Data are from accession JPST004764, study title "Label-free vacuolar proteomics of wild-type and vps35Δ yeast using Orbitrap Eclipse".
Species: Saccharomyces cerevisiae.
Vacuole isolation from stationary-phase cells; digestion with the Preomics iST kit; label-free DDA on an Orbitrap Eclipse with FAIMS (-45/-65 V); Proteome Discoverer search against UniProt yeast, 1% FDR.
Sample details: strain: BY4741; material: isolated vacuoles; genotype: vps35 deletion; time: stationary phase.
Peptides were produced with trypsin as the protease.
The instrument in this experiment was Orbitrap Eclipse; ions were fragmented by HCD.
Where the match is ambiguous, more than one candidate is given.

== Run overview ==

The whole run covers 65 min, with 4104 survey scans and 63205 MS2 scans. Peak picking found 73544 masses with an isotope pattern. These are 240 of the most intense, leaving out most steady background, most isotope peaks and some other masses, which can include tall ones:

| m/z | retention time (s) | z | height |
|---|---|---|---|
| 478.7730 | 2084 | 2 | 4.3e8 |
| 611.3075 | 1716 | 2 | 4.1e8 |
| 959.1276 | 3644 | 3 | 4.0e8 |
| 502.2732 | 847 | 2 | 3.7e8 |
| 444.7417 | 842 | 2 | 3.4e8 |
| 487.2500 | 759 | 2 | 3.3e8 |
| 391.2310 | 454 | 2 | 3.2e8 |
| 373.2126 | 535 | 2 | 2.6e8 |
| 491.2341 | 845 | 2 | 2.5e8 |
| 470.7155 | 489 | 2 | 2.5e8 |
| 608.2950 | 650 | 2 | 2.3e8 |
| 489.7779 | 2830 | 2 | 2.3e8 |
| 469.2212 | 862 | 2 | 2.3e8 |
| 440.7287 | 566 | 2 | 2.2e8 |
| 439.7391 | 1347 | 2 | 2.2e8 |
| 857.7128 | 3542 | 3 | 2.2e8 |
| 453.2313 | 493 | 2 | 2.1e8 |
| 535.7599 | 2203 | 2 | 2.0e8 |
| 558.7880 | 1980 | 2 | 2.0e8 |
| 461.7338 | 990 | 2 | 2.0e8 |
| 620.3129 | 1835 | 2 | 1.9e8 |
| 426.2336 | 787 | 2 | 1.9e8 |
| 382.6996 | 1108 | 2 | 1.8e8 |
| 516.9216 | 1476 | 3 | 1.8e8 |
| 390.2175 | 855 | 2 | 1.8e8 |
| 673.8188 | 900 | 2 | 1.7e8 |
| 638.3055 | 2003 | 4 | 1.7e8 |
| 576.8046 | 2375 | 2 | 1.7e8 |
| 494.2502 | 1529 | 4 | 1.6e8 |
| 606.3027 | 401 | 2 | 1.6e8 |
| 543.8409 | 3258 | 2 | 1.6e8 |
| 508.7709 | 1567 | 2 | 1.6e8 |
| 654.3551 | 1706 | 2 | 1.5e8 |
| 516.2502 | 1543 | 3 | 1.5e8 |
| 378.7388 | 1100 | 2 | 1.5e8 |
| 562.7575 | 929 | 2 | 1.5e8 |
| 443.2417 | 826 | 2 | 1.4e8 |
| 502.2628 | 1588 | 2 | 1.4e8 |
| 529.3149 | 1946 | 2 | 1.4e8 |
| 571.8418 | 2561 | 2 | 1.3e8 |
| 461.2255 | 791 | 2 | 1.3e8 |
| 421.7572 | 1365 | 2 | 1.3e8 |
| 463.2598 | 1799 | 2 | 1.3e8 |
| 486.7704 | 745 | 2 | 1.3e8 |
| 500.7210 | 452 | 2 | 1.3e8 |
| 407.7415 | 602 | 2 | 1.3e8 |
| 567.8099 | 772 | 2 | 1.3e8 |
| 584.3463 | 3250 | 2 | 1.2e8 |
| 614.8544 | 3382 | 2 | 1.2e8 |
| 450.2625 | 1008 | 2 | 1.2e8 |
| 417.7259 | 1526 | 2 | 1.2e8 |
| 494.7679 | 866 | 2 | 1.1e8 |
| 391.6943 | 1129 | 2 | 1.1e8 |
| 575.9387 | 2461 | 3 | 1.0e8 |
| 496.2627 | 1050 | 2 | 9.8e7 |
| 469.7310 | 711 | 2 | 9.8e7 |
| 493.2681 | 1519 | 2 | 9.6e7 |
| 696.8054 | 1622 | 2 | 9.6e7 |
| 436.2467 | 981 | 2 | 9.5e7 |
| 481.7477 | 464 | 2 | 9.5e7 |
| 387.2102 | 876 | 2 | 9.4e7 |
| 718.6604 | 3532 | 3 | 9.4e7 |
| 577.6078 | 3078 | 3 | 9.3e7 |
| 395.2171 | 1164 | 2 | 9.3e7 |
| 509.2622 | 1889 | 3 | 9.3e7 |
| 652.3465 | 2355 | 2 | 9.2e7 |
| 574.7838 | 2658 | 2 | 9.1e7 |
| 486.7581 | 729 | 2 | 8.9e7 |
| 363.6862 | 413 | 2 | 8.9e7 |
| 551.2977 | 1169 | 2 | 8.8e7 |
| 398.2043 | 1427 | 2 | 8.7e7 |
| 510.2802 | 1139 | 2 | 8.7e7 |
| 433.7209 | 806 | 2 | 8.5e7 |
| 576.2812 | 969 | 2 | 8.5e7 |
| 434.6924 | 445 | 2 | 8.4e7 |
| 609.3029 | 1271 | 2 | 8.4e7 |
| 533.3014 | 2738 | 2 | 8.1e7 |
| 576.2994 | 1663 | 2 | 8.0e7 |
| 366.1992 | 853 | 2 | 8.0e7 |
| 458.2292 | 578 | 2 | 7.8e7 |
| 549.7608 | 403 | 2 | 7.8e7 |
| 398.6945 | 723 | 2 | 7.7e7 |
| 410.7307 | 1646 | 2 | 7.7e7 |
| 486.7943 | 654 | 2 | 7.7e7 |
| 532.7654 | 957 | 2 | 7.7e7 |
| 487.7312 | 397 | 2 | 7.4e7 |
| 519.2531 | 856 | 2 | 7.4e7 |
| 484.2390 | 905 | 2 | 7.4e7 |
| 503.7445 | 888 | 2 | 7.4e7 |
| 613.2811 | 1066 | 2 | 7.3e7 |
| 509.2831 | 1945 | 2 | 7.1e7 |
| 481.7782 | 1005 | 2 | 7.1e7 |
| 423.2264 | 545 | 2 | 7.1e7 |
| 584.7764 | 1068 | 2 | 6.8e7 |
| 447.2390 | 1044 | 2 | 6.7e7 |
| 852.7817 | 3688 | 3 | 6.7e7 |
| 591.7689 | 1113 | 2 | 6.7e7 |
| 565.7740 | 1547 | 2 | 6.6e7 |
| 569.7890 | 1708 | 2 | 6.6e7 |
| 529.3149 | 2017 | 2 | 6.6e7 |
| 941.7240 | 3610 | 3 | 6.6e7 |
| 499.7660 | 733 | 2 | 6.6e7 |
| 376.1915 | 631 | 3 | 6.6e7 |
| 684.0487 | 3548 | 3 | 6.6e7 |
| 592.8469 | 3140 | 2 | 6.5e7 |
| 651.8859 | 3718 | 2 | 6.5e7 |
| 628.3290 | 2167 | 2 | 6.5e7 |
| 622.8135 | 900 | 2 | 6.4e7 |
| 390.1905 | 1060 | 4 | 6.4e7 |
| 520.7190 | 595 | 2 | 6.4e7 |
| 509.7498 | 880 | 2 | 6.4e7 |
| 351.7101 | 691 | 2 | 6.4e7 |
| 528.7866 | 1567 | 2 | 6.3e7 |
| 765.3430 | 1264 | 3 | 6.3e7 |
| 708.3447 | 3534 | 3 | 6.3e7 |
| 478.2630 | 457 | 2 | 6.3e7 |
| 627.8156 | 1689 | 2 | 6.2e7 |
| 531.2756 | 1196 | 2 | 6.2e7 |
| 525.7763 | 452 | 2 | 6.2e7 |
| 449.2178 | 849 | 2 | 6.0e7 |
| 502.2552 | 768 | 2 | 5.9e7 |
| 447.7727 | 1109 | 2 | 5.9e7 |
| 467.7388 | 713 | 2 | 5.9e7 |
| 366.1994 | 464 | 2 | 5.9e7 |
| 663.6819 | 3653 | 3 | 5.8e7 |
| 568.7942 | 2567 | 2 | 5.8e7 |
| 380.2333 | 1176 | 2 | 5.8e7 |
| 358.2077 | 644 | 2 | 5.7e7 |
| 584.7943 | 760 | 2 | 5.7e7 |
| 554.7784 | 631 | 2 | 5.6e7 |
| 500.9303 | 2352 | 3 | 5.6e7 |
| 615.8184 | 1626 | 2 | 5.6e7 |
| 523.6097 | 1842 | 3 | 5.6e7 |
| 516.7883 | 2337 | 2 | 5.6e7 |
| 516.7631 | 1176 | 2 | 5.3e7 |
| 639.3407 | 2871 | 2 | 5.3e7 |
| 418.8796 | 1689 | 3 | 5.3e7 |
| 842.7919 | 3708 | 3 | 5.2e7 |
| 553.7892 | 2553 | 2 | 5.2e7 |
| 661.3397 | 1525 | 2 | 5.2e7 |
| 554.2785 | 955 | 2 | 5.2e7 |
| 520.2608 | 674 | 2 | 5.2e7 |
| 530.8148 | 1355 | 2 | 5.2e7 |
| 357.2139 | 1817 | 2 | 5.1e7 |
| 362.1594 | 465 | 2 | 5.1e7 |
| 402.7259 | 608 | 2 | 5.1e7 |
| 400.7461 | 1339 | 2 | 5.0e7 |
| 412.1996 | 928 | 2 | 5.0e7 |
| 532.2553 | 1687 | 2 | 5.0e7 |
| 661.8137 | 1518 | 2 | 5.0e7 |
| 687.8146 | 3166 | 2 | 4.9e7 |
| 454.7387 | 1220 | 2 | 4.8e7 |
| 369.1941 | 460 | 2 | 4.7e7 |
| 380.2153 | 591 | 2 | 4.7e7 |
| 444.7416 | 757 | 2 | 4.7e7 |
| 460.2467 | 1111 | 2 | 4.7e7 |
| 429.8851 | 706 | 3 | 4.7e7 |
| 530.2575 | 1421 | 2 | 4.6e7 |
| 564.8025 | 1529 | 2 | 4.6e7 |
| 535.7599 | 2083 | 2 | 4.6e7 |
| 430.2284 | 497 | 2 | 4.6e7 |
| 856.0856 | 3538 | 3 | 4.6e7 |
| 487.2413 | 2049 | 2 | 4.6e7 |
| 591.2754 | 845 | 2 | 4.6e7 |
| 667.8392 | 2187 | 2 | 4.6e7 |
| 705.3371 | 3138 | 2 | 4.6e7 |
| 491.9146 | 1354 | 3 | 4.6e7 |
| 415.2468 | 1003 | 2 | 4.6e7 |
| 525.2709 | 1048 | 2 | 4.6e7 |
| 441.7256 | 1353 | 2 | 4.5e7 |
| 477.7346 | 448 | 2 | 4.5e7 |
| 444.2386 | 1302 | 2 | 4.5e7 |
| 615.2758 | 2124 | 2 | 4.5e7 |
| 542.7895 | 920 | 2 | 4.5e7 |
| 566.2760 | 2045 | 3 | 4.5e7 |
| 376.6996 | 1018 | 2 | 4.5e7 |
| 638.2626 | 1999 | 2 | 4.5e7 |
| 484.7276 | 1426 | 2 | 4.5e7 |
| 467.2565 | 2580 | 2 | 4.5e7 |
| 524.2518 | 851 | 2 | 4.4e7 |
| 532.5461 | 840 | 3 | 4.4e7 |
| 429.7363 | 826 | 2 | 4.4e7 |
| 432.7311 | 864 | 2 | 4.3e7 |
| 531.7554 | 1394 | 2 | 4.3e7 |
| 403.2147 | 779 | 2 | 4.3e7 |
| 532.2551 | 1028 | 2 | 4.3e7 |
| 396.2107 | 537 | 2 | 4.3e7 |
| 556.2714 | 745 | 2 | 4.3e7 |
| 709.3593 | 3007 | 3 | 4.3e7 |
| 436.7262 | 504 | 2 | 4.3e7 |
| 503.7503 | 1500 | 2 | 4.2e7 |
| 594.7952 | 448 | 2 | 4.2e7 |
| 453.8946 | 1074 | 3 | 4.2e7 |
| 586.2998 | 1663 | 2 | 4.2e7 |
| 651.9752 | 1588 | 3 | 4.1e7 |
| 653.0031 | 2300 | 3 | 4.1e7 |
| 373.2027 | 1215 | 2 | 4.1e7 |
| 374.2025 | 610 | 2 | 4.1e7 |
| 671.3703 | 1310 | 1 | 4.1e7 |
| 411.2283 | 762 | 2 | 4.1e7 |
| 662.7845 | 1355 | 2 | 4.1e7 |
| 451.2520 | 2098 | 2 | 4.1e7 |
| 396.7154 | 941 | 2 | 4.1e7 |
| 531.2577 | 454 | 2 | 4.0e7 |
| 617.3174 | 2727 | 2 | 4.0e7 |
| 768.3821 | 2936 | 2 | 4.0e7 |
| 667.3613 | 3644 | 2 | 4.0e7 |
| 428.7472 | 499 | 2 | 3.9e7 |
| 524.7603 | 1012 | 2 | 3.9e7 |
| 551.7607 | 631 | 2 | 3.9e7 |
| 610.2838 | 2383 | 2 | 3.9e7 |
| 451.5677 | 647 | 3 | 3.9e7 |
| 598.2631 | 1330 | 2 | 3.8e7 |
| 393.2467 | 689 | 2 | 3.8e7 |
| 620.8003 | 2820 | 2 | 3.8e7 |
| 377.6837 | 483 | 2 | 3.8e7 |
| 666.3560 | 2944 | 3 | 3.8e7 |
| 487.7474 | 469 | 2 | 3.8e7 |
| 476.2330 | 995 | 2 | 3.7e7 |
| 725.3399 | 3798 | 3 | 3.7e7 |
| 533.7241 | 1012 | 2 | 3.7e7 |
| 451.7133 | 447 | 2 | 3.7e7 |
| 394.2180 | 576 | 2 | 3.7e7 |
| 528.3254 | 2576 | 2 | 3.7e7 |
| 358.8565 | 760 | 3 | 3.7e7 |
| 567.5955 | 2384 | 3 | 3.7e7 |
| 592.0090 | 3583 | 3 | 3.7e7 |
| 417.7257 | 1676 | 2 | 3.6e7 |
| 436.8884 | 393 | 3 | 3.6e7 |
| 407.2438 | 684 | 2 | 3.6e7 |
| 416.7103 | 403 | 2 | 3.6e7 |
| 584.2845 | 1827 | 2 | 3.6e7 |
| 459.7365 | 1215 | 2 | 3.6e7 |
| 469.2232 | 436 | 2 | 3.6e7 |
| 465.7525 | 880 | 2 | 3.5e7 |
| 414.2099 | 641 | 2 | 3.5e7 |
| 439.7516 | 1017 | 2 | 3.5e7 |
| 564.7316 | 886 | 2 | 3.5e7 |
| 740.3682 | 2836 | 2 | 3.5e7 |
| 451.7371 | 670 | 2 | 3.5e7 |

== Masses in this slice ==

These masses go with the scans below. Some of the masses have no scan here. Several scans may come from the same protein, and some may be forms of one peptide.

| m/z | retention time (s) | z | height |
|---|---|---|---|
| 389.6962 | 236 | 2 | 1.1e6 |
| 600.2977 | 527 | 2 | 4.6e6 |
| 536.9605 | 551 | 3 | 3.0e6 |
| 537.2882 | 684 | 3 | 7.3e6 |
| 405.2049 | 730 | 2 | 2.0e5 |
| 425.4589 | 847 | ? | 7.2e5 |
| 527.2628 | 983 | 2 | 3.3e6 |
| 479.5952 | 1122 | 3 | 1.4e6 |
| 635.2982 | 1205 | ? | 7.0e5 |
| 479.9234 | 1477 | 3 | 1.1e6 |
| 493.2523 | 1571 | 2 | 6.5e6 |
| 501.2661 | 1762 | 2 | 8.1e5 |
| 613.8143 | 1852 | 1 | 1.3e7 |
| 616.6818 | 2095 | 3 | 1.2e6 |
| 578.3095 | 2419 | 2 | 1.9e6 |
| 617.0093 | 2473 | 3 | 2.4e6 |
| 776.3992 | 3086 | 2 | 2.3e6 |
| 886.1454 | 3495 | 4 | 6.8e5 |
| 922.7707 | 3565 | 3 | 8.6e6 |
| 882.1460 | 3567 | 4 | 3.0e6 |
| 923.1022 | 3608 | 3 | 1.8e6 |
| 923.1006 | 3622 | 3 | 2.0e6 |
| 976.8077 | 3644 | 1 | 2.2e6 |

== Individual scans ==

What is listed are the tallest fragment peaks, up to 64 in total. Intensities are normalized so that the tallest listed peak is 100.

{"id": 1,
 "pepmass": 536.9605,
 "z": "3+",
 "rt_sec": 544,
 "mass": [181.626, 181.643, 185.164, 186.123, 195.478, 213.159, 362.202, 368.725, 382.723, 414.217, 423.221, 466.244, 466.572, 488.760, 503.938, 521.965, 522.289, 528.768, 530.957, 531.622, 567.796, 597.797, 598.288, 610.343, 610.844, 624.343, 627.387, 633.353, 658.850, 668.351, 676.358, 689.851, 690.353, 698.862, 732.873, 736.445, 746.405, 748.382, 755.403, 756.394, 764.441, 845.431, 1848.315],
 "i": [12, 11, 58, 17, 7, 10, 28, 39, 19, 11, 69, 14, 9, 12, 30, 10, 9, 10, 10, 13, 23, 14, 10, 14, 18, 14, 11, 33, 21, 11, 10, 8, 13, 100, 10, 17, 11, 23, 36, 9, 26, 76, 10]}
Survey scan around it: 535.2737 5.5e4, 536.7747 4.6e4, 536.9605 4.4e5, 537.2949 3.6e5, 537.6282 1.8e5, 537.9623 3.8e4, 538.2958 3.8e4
Assignments:
| m/z | ion |
|---|---|
| 362.20 | y3 |
| 633.35 | y6 |
| 748.38 | y7 |
| 845.43 | y8 |
| 423.22 | y8++ |
| 698.86 | y12++ |
| 466.24 | y12+++ |
| 755.40 | y13++ |
| 503.94 | y13+++ |
| 213.16 | b2 |
| 627.39 | b5 |
| 764.44 | b6 |
| 382.72 | b6++ |
| 488.76 | b8++ |
| 567.80 | b10++ |
| 624.34 | b11++ |
| 414.22 | y8-H2O++ |
| 597.80 | y11-NH3++ |
| 689.85 | y12-H2O++ |
| 690.35 | y12-NH3++ |
| 746.41 | y13-H2O++ |
| 658.85 | b12-H2O++ |
| 185.16 | a2 |
| 736.45 | a6 |
| 530.96 | precursor-H2O+++ |
Putative peptide: VLK(cam)QTHPDTGISQK (70%) or something unlisted (30%)

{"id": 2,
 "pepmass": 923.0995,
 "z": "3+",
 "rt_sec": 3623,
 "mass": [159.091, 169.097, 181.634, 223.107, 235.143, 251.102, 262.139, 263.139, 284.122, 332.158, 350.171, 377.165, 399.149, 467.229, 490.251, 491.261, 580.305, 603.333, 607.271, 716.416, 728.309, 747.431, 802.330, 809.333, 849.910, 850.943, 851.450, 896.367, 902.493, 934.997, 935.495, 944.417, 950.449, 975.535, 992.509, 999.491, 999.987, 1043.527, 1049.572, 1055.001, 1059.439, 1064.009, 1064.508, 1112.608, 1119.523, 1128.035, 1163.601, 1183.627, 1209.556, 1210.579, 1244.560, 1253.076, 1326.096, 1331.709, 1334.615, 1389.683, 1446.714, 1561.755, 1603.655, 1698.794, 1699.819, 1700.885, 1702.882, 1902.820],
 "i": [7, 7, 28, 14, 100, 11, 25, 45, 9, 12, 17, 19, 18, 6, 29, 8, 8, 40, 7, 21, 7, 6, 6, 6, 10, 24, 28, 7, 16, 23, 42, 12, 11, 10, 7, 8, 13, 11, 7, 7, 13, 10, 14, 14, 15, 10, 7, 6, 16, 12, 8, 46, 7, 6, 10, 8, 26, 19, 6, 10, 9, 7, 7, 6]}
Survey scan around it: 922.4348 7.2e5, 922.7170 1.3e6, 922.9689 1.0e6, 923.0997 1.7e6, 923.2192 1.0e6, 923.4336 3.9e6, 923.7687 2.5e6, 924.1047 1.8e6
Assignments:
| m/z | ion |
|---|---|
| 262.14 | y2 |
| 377.17 | y3 |
| 490.25 | y4 |
| 603.33 | y5 |
| 716.42 | y6 |
| 902.49 | y7 |
| 1049.57 | y8 |
| 1163.60 | y9 |
| 1389.68 | y11 |
| 1446.71 | y12 |
| 1561.76 | y13 |
| 1698.79 | y14 |
| 849.91 | y14++ |
| 999.49 | y17++ |
| 1064.01 | y18++ |
| 1128.04 | y19++ |
| 1209.56 | y20++ |
| 1253.08 | y21++ |
| 1334.62 | y22++ |
| 263.14 | b2 |
| 350.17 | b3 |
| 1055.00 | y18-H2O++ |
| 1119.52 | y19-NH3++ |
| 1326.10 | y22-NH3++ |
| 332.16 | b3-H2O |
| 1244.56 | b21-H2O++ |
| 235.14 | a2 |
| 223.11 | int. YS-CO |
| 251.10 | int. YS |
| 284.12 | int. GPE |
| 399.15 | int. N(deam)GPE |
| 159.09 | imm W |
| 999.99 | y17++ isotope |
| 1064.51 | y18++ isotope |
Putative peptide: VYSYQEVAEHN(deam)GPENFWIIIDDK (99%)

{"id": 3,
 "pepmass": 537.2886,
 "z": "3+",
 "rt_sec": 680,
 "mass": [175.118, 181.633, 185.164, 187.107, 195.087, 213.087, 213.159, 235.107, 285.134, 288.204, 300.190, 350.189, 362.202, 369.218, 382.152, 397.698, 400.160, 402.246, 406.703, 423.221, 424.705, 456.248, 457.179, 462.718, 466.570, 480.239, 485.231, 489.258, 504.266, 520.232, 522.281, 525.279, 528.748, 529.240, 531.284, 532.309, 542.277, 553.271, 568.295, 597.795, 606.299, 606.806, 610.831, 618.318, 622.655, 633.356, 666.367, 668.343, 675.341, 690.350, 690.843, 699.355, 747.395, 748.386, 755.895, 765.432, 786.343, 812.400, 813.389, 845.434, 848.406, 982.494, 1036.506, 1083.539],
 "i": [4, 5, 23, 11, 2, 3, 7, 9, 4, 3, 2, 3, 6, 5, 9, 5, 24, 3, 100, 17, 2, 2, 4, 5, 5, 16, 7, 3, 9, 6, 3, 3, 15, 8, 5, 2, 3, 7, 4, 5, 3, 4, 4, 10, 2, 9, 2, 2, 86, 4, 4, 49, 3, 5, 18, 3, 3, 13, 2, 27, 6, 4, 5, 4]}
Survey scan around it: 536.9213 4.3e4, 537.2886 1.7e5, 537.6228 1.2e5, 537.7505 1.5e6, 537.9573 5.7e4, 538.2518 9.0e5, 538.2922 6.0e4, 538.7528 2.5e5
Assignments:
| m/z | ion |
|---|---|
| 362.20 | y3 |
| 532.31 | y5 |
| 633.36 | y6 |
| 748.39 | y7 |
| 845.43 | y8 |
| 423.22 | y8++ |
| 982.49 | y9 |
| 1083.54 | y10 |
| 542.28 | y10++ |
| 606.30 | y11++ |
| 699.36 | y12++ |
| 466.57 | y12+++ |
| 755.90 | y13++ |
| 504.27 | y13+++ |
| 213.16 | b2 |
| 765.43 | b6 |
| 489.26 | b8++ |
| 568.30 | b10++ |
| 668.34 | b12++ |
| 597.80 | y11-NH3++ |
| 690.35 | y12-H2O++ |
| 690.84 | y12-NH3++ |
| 747.40 | y13-NH3++ |
| 185.16 | a2 |
| 531.28 | precursor-H2O+++ |
| 553.27 | int. K(cm)QTH |
| 606.81 | y11++ isotope |
Putative peptide: VLK(cm)QTHPDTGISQK (75%) or something unlisted (25%)

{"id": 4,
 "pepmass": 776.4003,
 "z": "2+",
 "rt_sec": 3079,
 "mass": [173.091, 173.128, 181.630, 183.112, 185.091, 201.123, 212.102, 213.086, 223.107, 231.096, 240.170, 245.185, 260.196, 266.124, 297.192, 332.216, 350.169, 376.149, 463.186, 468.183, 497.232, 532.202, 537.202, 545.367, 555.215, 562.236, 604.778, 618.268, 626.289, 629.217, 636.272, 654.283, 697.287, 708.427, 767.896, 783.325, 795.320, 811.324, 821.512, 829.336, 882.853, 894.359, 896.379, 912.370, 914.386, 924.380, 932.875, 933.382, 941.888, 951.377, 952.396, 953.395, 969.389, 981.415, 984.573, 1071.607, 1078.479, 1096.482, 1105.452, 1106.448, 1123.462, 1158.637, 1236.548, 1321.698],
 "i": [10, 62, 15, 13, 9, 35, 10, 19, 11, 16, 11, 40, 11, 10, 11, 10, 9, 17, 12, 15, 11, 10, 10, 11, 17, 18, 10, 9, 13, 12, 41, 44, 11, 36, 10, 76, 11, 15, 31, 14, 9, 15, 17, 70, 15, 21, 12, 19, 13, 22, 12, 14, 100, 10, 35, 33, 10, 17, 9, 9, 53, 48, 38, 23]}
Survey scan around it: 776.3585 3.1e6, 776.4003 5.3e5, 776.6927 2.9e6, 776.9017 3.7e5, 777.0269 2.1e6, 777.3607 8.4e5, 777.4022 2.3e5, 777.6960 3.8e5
Assignments:
| m/z | ion |
|---|---|
| 260.20 | y2 |
| 545.37 | y4 |
| 708.43 | y5 |
| 821.51 | y6 |
| 984.57 | y7 |
| 1071.61 | y8 |
| 1158.64 | y9 |
| 1321.70 | y10 |
| 231.10 | b2 |
| 213.09 | b2-H2O |
| 376.15 | b3-H2O |
| 463.19 | b4-H2O |
Putative peptide: ETYSSYIYK(cm)VLK (75%) or something unlisted (25%)

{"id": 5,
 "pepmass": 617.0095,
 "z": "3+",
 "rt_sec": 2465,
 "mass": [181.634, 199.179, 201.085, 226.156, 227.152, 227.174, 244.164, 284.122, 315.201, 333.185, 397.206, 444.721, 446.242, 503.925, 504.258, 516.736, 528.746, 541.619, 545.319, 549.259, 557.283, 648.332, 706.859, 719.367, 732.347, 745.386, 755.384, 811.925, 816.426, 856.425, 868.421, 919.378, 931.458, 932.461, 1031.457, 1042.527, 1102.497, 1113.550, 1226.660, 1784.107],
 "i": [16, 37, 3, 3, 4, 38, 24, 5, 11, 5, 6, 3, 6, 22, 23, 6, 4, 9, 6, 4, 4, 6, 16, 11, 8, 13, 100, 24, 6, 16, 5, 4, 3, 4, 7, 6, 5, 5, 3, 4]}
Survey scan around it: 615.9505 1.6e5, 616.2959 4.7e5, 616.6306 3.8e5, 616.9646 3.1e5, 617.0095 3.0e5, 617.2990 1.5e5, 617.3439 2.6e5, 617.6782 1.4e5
Assignments:
| m/z | ion |
|---|---|
| 333.19 | y3 |
| 549.26 | y5 |
| 648.33 | y6 |
| 719.37 | y7 |
| 856.43 | y8 |
| 1042.53 | y9 |
| 1113.55 | y10 |
| 557.28 | y10++ |
| 1226.66 | y11 |
| 706.86 | y13++ |
| 755.38 | y14++ |
| 503.93 | y14+++ |
| 811.93 | y15++ |
| 541.62 | y15+++ |
| 227.17 | b2 |
| 199.18 | a2 |
| 284.12 | int. PGE |
| 397.21 | int. LPGE |
| 504.26 | y14+++ isotope |
Putative peptide: LILPGELAK(cm)HAVSEGTR (75%) or something unlisted (25%)

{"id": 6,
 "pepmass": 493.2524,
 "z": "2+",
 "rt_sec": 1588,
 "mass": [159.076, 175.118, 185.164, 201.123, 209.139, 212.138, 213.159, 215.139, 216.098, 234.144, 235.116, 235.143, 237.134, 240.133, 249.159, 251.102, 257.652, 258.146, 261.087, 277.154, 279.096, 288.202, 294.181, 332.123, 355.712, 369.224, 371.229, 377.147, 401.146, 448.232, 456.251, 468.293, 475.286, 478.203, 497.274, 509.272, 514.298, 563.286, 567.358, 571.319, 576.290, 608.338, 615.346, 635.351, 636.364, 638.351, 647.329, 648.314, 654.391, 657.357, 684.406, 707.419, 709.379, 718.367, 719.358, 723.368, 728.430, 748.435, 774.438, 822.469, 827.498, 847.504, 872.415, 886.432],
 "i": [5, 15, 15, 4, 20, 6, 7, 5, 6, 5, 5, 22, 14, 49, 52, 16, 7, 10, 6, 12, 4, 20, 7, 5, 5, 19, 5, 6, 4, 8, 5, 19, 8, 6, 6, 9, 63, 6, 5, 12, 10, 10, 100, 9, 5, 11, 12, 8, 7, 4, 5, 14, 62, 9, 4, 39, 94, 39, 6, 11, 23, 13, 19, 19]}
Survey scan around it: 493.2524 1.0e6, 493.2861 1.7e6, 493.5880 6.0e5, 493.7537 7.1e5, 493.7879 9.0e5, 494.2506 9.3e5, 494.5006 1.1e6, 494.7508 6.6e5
Assignments:
| m/z | ion |
|---|---|
| 294.18 | y2 |
| 509.27 | y4 |
| 608.34 | y5 |
| 723.37 | y6 |
| 886.43 | y7 |
| 277.15 | y2-NH3 |
| 235.14 | a2 |
Putative peptide: VYDVSQFK (90%)

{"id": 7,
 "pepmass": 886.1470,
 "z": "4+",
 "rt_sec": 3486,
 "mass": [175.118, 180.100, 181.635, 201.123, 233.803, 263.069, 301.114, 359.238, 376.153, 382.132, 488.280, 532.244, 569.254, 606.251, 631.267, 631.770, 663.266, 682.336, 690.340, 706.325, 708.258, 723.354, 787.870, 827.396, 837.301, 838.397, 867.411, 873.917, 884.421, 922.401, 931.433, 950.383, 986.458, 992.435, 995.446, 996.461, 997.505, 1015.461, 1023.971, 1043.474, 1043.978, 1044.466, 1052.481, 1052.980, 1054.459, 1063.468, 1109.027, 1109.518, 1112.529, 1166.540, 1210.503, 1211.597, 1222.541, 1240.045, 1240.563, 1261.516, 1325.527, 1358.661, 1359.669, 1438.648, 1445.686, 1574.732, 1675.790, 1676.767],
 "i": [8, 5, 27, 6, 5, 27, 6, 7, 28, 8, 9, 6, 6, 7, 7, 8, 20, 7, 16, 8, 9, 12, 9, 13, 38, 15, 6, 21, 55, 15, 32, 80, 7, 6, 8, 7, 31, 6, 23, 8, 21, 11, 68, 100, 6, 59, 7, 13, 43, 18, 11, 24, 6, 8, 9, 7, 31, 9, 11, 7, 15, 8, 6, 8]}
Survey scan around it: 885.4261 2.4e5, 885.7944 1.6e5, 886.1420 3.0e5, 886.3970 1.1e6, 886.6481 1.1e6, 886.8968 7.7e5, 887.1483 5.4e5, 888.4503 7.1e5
Assignments:
| m/z | ion |
|---|---|
| 175.12 | y1 |
| 359.24 | y3 |
| 488.28 | y4 |
| 690.34 | y6 |
| 827.40 | y7 |
| 884.42 | y8 |
| 997.51 | y9 |
| 1112.53 | y10 |
| 1211.60 | y11 |
| 1358.66 | y12 |
| 1445.69 | y13 |
| 723.35 | y13++ |
| 1574.73 | y14 |
| 787.87 | y14++ |
| 1675.79 | y15 |
| 838.40 | y15++ |
| 873.92 | y16++ |
| 931.43 | y17++ |
| 995.45 | y18++ |
| 1023.97 | y19++ |
| 1052.48 | y20++ |
| 1109.03 | y21++ |
| 1166.54 | y22++ |
| 1240.05 | y23++ |
| 382.13 | b3 |
| 708.26 | b7 |
| 837.30 | b8 |
| 950.38 | b9 |
| 1063.47 | b10 |
| 532.24 | b10++ |
| 1210.50 | b11 |
| 1325.53 | b12 |
| 663.27 | b12++ |
| 986.46 | y18-H2O++ |
| 1015.46 | y19-NH3++ |
| 1043.47 | y20-H2O++ |
| 1043.98 | y20-NH3++ |
| 263.07 | int. M(ox)D |
| 301.11 | int. GQD |
| 376.15 | int. IM(ox)D |
| 569.25 | int. PGGDEI |
| 1052.98 | y20++ isotope |
| 1359.67 | y12 isotope |
Putative peptide: DEHPGGDEIIM(ox)DLGGQDATESFVDIGHSDEALR (99%)

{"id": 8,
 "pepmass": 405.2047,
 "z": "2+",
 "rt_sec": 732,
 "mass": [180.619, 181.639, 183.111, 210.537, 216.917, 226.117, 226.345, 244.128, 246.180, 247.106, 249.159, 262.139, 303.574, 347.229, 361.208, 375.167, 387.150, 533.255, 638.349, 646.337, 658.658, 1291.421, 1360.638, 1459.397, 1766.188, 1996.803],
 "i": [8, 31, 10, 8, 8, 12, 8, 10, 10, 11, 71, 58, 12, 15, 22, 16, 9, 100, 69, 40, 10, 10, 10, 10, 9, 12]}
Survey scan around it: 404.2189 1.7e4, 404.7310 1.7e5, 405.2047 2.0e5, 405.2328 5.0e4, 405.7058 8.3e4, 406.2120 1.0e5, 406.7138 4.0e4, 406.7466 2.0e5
Assignments:
| m/z | ion |
|---|---|
| 262.14 | y2 |
| 361.21 | y3 |
| 533.26 | y5 |
| 646.34 | y6 |
| 244.13 | y2-H2O |
| 249.16 | a2 |
| 387.15 | int. GDVD |
Putative peptide: YIGDVDK (98%)

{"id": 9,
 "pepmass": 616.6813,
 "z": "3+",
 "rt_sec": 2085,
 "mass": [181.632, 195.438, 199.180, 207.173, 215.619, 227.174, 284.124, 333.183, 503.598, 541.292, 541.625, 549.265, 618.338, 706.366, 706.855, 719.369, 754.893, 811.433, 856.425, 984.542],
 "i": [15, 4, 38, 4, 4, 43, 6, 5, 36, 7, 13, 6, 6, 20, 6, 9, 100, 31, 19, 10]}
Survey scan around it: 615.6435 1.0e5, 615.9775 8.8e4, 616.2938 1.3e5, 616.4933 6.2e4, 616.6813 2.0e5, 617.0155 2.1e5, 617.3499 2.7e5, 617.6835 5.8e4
Assignments:
| m/z | ion |
|---|---|
| 333.18 | y3 |
| 549.27 | y5 |
| 719.37 | y7 |
| 856.43 | y8 |
| 706.37 | y13++ |
| 754.89 | y14++ |
| 503.60 | y14+++ |
| 811.43 | y15++ |
| 541.29 | y15+++ |
| 227.17 | b2 |
| 199.18 | a2 |
| 284.12 | int. PGE |
Putative peptide: LILPGELAK(cam)HAVSEGTR (35%) or something unlisted (65%)

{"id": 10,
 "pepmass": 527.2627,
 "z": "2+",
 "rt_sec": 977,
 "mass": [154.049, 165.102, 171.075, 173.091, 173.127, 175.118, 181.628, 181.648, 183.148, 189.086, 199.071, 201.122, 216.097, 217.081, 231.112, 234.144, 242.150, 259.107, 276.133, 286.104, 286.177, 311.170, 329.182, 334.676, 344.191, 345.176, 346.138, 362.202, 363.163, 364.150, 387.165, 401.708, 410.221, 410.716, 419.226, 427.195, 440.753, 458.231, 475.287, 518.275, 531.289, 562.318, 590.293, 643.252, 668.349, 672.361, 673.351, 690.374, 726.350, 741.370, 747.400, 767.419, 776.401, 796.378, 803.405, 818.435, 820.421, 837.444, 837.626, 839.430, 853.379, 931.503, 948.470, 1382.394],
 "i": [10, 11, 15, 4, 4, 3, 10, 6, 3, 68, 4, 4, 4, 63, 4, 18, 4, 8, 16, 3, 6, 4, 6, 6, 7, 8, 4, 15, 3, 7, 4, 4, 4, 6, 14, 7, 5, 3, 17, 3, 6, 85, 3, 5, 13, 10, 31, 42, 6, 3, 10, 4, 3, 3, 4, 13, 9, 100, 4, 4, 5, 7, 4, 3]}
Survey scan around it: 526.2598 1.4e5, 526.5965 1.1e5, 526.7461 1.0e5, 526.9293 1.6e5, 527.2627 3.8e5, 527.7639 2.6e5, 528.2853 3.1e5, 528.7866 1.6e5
Assignments:
| m/z | ion |
|---|---|
| 234.14 | y2 |
| 362.20 | y3 |
| 475.29 | y4 |
| 562.32 | y5 |
| 690.37 | y6 |
| 837.44 | y7 |
| 419.23 | y7++ |
| 217.08 | b2 |
| 364.15 | b3 |
| 344.19 | y3-H2O |
| 345.18 | y3-NH3 |
| 672.36 | y6-H2O |
| 673.35 | y6-NH3 |
| 820.42 | y7-NH3 |
| 410.22 | y7-H2O++ |
| 410.72 | y7-NH3++ |
| 948.47 | y8-H2O |
| 199.07 | b2-H2O |
| 346.14 | b3-H2O |
| 189.09 | a2 |
| 173.13 | int. SL-CO |
| 201.12 | int. SL |
| 216.10 | int. QS |
| 242.15 | int. LQ |
| 276.13 | int. FQ |
| 311.17 | int. QSL-H2O |
| 329.18 | int. QSL |
| 363.16 | int. FQS |
Putative peptide: SEFQSLQSK (99%)

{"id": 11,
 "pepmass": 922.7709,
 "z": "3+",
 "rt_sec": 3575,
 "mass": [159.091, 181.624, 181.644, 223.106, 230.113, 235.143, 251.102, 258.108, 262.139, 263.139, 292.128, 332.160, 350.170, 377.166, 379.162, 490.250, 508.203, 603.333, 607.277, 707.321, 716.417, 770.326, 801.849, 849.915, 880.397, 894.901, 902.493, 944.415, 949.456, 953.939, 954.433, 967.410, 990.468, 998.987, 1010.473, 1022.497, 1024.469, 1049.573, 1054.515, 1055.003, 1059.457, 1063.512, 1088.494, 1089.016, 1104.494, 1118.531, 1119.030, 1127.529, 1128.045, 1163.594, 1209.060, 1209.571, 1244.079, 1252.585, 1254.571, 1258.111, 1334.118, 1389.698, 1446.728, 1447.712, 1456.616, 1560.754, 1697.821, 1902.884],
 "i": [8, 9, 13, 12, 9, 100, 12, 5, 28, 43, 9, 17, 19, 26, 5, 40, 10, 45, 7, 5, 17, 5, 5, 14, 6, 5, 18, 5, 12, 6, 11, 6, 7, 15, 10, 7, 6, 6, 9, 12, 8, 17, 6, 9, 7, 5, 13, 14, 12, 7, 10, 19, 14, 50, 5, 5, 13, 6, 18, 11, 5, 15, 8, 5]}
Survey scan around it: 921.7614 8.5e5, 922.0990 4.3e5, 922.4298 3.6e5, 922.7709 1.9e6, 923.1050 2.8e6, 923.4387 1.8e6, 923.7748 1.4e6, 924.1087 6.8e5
Relative to scan 2, this peptide measures about 0.99 Da lighter. The peaks in common include that scan's y4, y5, y6, y7, y8, y9, y11 and y12. Shifted by that mass, divided by the ion's charge: that scan's y13 to 1560.75, y14 to 1697.82, y17++ to 998.99, y18++ to 1063.51, y19++ to 1127.53.
Assignments:
| m/z | ion |
|---|---|
| 262.14 | y2 |
| 377.17 | y3 |
| 490.25 | y4 |
| 603.33 | y5 |
| 716.42 | y6 |
| 902.49 | y7 |
| 1049.57 | y8 |
| 1163.59 | y9 |
| 1389.70 | y11 |
| 1446.73 | y12 |
| 1560.75 | y13 |
| 1697.82 | y14 |
| 949.46 | y16++ |
| 998.99 | y17++ |
| 1063.51 | y18++ |
| 1127.53 | y19++ |
| 1209.06 | y20++ |
| 1252.59 | y21++ |
| 1334.12 | y22++ |
| 263.14 | b2 |
| 350.17 | b3 |
| 770.33 | b6 |
| 990.47 | y17-NH3++ |
| 1054.52 | y18-H2O++ |
| 1055.00 | y18-NH3++ |
| 1118.53 | y19-H2O++ |
| 1119.03 | y19-NH3++ |
| 332.16 | b3-H2O |
| 1244.08 | b21-H2O++ |
| 235.14 | a2 |
| 223.11 | int. YS-CO |
| 230.11 | int. QE-CO |
| 251.10 | int. YS |
| 258.11 | int. QE |
| 292.13 | int. YQ |
| 379.16 | int. SYQ |
| 508.20 | int. SYQE |
| 159.09 | imm W |
| 1209.57 | y20++ isotope |
Putative peptide: VYSYQEVAEHNGPENFWIIIDDK (99%)

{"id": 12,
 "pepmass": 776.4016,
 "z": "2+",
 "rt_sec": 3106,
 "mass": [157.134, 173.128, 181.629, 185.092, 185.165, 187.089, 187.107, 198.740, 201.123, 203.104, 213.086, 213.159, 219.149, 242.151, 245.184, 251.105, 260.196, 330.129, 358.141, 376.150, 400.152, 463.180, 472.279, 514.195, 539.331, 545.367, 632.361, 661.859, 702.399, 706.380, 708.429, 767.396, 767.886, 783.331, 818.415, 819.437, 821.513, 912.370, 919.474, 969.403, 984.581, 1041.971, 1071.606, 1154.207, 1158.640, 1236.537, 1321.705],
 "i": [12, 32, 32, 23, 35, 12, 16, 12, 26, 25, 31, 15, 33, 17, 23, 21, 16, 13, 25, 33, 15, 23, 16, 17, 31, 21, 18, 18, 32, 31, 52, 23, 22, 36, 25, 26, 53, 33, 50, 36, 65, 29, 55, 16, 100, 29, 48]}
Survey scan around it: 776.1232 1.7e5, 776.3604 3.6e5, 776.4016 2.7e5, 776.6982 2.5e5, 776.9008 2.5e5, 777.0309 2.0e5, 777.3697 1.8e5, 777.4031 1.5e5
Assignments:
| m/z | ion |
|---|---|
| 260.20 | y2 |
| 545.37 | y4 |
| 708.43 | y5 |
| 821.51 | y6 |
| 984.58 | y7 |
| 1071.61 | y8 |
| 1158.64 | y9 |
| 1321.71 | y10 |
| 213.09 | b2-H2O |
| 376.15 | b3-H2O |
| 463.18 | b4-H2O |
| 203.10 | a2 |
| 767.40 | precursor-H2O++ |
| 767.89 | precursor-NH3++ |
| 185.17 | int. VL-CO |
| 213.16 | int. VL |
| 251.11 | int. YS |
Putative peptide: ETYSSYIYK(cm)VLK (70%) or something unlisted (30%)

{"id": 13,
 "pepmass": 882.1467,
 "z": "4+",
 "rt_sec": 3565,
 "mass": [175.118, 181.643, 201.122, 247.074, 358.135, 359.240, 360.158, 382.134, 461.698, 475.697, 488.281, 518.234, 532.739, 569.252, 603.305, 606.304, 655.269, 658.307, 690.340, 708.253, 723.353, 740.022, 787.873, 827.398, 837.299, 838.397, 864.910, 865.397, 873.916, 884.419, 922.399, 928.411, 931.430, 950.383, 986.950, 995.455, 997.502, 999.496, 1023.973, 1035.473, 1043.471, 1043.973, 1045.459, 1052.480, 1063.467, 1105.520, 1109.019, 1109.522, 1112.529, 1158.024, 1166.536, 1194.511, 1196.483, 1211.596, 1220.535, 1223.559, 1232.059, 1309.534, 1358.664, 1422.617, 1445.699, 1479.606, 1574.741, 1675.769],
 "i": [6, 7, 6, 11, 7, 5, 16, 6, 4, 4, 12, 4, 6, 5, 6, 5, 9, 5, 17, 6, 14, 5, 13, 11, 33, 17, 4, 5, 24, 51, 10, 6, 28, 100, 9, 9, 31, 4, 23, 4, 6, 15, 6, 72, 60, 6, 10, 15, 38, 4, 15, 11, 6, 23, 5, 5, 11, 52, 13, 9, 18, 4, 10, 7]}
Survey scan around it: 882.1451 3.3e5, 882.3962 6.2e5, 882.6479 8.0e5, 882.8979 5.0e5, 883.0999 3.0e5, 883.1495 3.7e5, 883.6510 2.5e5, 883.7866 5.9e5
Compared with scan 7, the neutral mass is about 16.00 Da lighter. Recurring here: scan 7's y15++, y16++, y17++, y18++, y19++, y20++, y21++ and y22++. Shifted by that mass, divided by the ion's charge: scan 7's b11 to 1194.51, b12 to 1309.53, b12++ to 655.27, y23++ to 1232.06.
Assignments:
| m/z | ion |
|---|---|
| 175.12 | y1 |
| 359.24 | y3 |
| 488.28 | y4 |
| 603.31 | y5 |
| 690.34 | y6 |
| 827.40 | y7 |
| 884.42 | y8 |
| 997.50 | y9 |
| 1112.53 | y10 |
| 1211.60 | y11 |
| 606.30 | y11++ |
| 1358.66 | y12 |
| 1445.70 | y13 |
| 723.35 | y13++ |
| 1574.74 | y14 |
| 787.87 | y14++ |
| 838.40 | y15++ |
| 873.92 | y16++ |
| 931.43 | y17++ |
| 995.46 | y18++ |
| 1023.97 | y19++ |
| 1052.48 | y20++ |
| 1109.02 | y21++ |
| 1166.54 | y22++ |
| 1232.06 | y23++ |
| 382.13 | b3 |
| 708.25 | b7 |
| 837.30 | b8 |
| 950.38 | b9 |
| 475.70 | b9++ |
| 1063.47 | b10 |
| 1194.51 | b11 |
| 1309.53 | b12 |
| 655.27 | b12++ |
| 1422.62 | b13 |
| 864.91 | y16-H2O++ |
| 865.40 | y16-NH3++ |
| 986.95 | y18-NH3++ |
| 1043.47 | y20-H2O++ |
| 1043.97 | y20-NH3++ |
| 1158.02 | y22-NH3++ |
| 1045.46 | b10-H2O |
| 1035.47 | a10 |
| 247.07 | int. MD |
| 358.14 | int. GGQD |
| 360.16 | int. IMD |
| 569.25 | int. PGGDEI |
| 1109.52 | y21++ isotope |
Putative peptide: DEHPGGDEIIMDLGGQDATESFVDIGHSDEALR (99%)

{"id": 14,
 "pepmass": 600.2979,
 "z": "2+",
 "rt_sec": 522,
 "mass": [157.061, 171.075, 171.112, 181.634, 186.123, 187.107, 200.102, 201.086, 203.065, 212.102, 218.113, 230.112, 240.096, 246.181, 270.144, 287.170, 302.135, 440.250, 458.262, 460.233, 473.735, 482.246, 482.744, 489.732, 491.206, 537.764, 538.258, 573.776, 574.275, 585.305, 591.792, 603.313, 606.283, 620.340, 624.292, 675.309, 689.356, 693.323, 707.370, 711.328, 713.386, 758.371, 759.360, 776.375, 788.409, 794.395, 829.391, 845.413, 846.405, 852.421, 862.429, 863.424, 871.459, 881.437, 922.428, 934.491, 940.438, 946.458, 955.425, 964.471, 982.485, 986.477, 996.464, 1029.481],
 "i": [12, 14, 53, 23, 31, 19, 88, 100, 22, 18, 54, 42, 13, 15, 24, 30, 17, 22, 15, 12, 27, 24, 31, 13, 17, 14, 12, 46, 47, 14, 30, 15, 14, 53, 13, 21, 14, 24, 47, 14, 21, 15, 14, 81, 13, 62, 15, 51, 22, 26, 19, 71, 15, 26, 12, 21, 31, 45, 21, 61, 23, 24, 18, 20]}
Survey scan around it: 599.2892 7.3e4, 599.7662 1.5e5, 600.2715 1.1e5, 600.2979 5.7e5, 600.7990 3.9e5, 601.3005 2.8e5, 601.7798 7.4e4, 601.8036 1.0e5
Assignments:
| m/z | ion |
|---|---|
| 218.11 | y2 |
| 1029.48 | y9 |
| 171.11 | b2 |
| 620.34 | b5 |
| 707.37 | b6 |
| 794.40 | b7 |
| 881.44 | b8 |
| 982.49 | b9 |
| 200.10 | y2-H2O |
| 201.09 | y2-NH3 |
| 302.14 | y3-NH3 |
| 440.25 | b4-NH3 |
| 603.31 | b5-NH3 |
| 689.36 | b6-H2O |
| 863.42 | b8-H2O |
| 964.47 | b9-H2O |
| 482.74 | b9-H2O++ |
| 591.79 | precursor-NH3++ |
Putative peptide: AVTK(cam)YSSSTQA (70%) or something unlisted (30%)

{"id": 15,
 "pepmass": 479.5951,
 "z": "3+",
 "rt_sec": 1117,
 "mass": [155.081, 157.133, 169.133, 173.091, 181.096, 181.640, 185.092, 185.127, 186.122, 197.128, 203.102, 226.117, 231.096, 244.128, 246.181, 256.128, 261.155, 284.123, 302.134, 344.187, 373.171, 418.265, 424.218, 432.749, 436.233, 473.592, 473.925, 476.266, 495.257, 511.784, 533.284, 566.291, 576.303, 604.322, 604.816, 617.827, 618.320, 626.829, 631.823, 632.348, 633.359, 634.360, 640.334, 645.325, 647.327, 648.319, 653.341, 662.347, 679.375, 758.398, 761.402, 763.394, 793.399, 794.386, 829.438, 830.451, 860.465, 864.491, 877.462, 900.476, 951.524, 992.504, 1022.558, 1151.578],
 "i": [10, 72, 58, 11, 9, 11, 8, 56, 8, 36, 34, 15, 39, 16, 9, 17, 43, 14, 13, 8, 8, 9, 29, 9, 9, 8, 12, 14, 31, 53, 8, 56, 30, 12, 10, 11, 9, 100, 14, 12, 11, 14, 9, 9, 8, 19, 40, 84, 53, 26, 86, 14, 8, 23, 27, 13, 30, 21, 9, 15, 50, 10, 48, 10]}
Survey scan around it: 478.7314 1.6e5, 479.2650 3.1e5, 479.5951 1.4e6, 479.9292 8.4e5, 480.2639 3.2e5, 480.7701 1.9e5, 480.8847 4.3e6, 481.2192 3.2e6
Assignments:
| m/z | ion |
|---|---|
| 261.16 | y2 |
| 424.22 | y3 |
| 495.26 | y4 |
| 566.29 | y5 |
| 679.38 | y6 |
| 864.49 | y7 |
| 432.75 | y7++ |
| 951.52 | y8 |
| 476.27 | y8++ |
| 1022.56 | y9 |
| 511.78 | y9++ |
| 576.30 | y10++ |
| 626.83 | y11++ |
| 662.35 | y12++ |
| 185.13 | b2 |
| 758.40 | b7 |
| 244.13 | y2-NH3 |
| 617.83 | y11-H2O++ |
| 618.32 | y11-NH3++ |
| 653.34 | y12-H2O++ |
| 157.13 | a2 |
| 473.59 | precursor-H2O+++ |
| 155.08 | int. AT-H2O |
| 173.09 | int. AT |
| 203.10 | int. TE-CO |
| 231.10 | int. TE |
| 284.12 | int. ATE-H2O |
| 302.13 | int. ATE |
| 373.17 | int. ATEA |
| 473.93 | precursor-H2O+++ isotope |
Putative peptide: IATEASK(cam)LAAYNK (90%)

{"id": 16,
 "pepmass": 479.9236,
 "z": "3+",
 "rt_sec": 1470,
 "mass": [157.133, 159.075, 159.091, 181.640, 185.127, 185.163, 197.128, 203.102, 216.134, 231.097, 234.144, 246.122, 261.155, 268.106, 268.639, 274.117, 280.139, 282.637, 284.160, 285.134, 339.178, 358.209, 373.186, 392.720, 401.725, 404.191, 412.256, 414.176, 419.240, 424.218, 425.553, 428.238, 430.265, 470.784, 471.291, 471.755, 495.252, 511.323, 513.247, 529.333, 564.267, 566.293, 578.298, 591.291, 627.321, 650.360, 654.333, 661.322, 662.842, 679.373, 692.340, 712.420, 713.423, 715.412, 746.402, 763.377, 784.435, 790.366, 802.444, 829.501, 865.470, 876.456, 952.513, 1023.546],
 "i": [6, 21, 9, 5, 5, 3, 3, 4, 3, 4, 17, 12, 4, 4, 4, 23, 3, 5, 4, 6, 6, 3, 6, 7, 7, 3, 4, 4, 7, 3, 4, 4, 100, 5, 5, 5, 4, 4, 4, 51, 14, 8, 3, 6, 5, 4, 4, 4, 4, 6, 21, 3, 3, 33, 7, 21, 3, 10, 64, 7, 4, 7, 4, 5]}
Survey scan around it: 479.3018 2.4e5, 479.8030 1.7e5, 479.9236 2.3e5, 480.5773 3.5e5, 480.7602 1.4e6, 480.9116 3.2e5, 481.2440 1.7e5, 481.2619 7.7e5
Assignments:
| m/z | ion |
|---|---|
| 261.16 | y2 |
| 424.22 | y3 |
| 495.25 | y4 |
| 566.29 | y5 |
| 679.37 | y6 |
| 865.47 | y7 |
| 952.51 | y8 |
| 1023.55 | y9 |
| 627.32 | y11++ |
| 662.84 | y12++ |
| 185.13 | b2 |
| 654.33 | y12-NH3++ |
| 157.13 | a2 |
Putative peptide: IATEASK(cm)LAAYNK (40%) or something unlisted (60%)

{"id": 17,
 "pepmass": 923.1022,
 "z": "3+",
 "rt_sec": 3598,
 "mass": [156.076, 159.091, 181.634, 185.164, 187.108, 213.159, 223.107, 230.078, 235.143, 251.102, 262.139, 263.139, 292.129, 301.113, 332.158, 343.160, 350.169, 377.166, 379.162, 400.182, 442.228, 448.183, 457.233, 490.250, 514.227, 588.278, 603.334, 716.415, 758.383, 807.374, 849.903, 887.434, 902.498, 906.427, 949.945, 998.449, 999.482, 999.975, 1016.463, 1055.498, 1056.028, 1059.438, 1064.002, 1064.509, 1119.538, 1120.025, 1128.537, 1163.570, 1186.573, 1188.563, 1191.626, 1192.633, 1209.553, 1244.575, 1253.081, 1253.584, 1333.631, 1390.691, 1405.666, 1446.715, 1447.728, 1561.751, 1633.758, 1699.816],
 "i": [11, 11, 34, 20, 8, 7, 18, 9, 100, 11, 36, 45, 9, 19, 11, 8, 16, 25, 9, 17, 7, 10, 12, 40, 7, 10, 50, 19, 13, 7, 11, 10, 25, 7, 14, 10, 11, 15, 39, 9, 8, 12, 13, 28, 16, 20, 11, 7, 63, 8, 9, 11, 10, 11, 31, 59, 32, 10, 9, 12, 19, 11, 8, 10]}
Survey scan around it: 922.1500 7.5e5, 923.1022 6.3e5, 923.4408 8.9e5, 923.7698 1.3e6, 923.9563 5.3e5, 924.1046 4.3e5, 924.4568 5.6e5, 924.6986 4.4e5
The same precursor as scan 2 and at about the same time. Recurring here: that scan's y7, y12, y13, y14++, y17++, y18++, y20++ and y21++.
Assignments:
| m/z | ion |
|---|---|
| 262.14 | y2 |
| 377.17 | y3 |
| 490.25 | y4 |
| 603.33 | y5 |
| 716.42 | y6 |
| 902.50 | y7 |
| 1446.72 | y12 |
| 1561.75 | y13 |
| 849.90 | y14++ |
| 949.95 | y16++ |
| 999.48 | y17++ |
| 1064.00 | y18++ |
| 1209.55 | y20++ |
| 1253.08 | y21++ |
| 263.14 | b2 |
| 350.17 | b3 |
| 1253.58 | b21++ |
| 1055.50 | y18-NH3++ |
| 332.16 | b3-H2O |
| 1244.58 | b21-H2O++ |
| 235.14 | a2 |
| 223.11 | int. YS-CO |
| 251.10 | int. YS |
| 292.13 | int. YQ |
| 379.16 | int. SYQ |
| 159.09 | imm W |
| 999.98 | y17++ isotope |
| 1064.51 | y18++ isotope |
| 1447.73 | y12 isotope |
Putative peptide: VYSYQEVAEHN(deam)GPENFWIIIDDK (55%) or VYSYQEVAEHNGPEN(deam)FWIIIDDK (40%)

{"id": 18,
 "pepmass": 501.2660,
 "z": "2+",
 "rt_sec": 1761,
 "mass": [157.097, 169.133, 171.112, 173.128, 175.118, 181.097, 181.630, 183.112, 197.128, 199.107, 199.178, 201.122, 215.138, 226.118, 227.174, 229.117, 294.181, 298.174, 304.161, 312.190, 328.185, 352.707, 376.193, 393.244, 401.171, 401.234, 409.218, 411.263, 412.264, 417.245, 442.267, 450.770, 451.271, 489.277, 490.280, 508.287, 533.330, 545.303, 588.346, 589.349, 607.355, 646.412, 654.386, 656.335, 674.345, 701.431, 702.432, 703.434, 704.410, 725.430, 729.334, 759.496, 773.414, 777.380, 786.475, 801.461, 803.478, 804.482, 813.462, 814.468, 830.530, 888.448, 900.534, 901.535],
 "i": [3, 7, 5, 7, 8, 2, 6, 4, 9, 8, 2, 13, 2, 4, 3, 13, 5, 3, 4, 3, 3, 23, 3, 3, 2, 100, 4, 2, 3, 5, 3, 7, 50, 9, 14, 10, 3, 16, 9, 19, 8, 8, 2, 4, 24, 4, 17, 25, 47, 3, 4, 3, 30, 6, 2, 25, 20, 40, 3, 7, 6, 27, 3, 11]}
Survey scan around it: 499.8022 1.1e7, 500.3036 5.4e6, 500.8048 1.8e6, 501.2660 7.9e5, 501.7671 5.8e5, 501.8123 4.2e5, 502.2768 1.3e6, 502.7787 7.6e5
Assignments:
| m/z | ion |
|---|---|
| 175.12 | y1 |
| 304.16 | y2 |
| 417.25 | y3 |
| 545.30 | y4 |
| 674.35 | y5 |
| 773.41 | y6 |
| 888.45 | y7 |
| 229.12 | b2 |
| 328.19 | b3 |
| 656.34 | y5-H2O |
| 201.12 | a2 |
Putative peptide: LDVEQLER (99%)
Probable second peptide in the scan: VPTLVINSR [z=2] - b2 197.13, b3 298.17, y3 376.19, y4 489.28, y5 588.35, y6 701.43

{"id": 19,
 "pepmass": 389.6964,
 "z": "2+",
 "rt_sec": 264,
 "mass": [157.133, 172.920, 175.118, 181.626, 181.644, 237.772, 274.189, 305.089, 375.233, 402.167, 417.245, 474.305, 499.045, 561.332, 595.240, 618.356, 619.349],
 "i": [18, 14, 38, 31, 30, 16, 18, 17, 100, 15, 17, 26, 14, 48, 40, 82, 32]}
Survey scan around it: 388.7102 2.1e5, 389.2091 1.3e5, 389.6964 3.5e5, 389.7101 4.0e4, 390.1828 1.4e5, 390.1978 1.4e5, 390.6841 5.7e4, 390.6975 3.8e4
Assignments:
| m/z | ion |
|---|---|
| 175.12 | y1 |
| 274.19 | y2 |
| 375.23 | y3 |
| 474.31 | y4 |
| 561.33 | y5 |
| 618.36 | y6 |
| 305.09 | b3 |
Putative peptide: C(cam)GSVTVR (99%)

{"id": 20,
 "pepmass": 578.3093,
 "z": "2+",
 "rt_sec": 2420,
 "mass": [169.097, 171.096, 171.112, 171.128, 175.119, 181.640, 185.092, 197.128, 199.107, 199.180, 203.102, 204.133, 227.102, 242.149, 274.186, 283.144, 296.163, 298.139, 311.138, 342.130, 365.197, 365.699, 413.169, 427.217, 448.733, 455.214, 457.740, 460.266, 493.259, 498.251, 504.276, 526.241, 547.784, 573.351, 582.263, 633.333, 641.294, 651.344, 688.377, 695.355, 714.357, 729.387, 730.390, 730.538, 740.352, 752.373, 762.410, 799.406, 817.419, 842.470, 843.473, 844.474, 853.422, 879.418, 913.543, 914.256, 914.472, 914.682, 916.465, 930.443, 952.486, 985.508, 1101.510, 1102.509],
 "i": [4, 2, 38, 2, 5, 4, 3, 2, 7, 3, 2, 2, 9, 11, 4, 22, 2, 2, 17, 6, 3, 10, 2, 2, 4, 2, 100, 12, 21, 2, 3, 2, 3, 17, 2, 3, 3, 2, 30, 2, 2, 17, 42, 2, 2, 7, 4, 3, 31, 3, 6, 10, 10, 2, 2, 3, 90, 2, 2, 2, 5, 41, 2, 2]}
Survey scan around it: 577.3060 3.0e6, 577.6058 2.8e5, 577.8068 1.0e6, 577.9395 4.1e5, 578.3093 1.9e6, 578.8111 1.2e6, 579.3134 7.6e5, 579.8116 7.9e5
Assignments:
| m/z | ion |
|---|---|
| 175.12 | y1 |
| 274.19 | y2 |
| 460.27 | y3 |
| 573.35 | y4 |
| 688.38 | y5 |
| 817.42 | y6 |
| 914.47 | y7 |
| 457.74 | y7++ |
| 985.51 | y8 |
| 493.26 | y8++ |
| 171.11 | b2 |
| 242.15 | b3 |
| 799.41 | y6-H2O |
| 448.73 | y7-H2O++ |
| 169.10 | int. AP |
| 199.11 | int. PE-CO |
| 227.10 | int. PE |
| 298.14 | int. APE |
| 342.13 | int. PED |
| 413.17 | int. APED |
| 455.21 | int. PEDI |
| 641.29 | int. PEDIW |
Putative peptide: AVAPEDIWVR (99%)

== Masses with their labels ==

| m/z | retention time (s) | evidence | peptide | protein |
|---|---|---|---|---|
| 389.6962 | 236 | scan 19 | C(cam)GSVTVR | RPS2 |
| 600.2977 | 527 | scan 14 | AVTK(cam)YSSSTQA (uncertain) | HTB2 (or a close relative), if the peptide is right |
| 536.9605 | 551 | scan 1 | VLK(cam)QTHPDTGISQK (uncertain) | HTB2 (or a close relative), if the peptide is right |
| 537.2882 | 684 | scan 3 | VLK(cm)QTHPDTGISQK (uncertain) | HTB2 (or a close relative), if the peptide is right |
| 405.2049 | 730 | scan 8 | YIGDVDK | CYB5 |
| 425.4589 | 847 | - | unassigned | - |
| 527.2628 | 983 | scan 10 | SEFQSLQSK | YIP3 |
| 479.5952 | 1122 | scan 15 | IATEASK(cam)LAAYNK | HTB2 (or a close relative) |
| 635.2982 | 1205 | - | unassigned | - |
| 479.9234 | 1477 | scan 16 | IATEASK(cm)LAAYNK (only a guess) | HTB2 (or a close relative), if the peptide is right |
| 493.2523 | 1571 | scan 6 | VYDVSQFK | CYB5 |
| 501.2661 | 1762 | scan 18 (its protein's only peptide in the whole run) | LDVEQLER | EOS1 (rests on one peptide) |
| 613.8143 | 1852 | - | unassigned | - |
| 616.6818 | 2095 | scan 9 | LILPGELAK(cam)HAVSEGTR (only a guess) | HTB2 (or a close relative), if the peptide is right |
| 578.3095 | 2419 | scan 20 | AVAPEDIWVR | RPP0 |
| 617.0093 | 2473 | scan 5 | LILPGELAK(cm)HAVSEGTR (uncertain) | HTB2 (or a close relative), if the peptide is right |
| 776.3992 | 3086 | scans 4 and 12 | ETYSSYIYK(cm)VLK (uncertain) | HTB2 (or a close relative), if the peptide is right |
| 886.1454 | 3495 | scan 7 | DEHPGGDEIIM(ox)DLGGQDATESFVDIGHSDEALR | CYB5 |
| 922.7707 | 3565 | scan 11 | VYSYQEVAEHNGPENFWIIIDDK | CYB5 |
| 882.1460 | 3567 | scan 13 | DEHPGGDEIIMDLGGQDATESFVDIGHSDEALR | CYB5 |
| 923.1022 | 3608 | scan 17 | VYSYQEVAEHN(deam)GPENFWIIIDDK (site uncertain) | CYB5 |
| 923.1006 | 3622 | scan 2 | VYSYQEVAEHN(deam)GPENFWIIIDDK | CYB5 |
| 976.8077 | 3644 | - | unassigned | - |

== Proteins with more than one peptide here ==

- Scans 2, 6, 7, 8, 11, 13 and 17: 4 peptides of Cytochrome b5 (CYB5, P40312). These scans cover residues 4-67 and 73-79 of its 120 residues.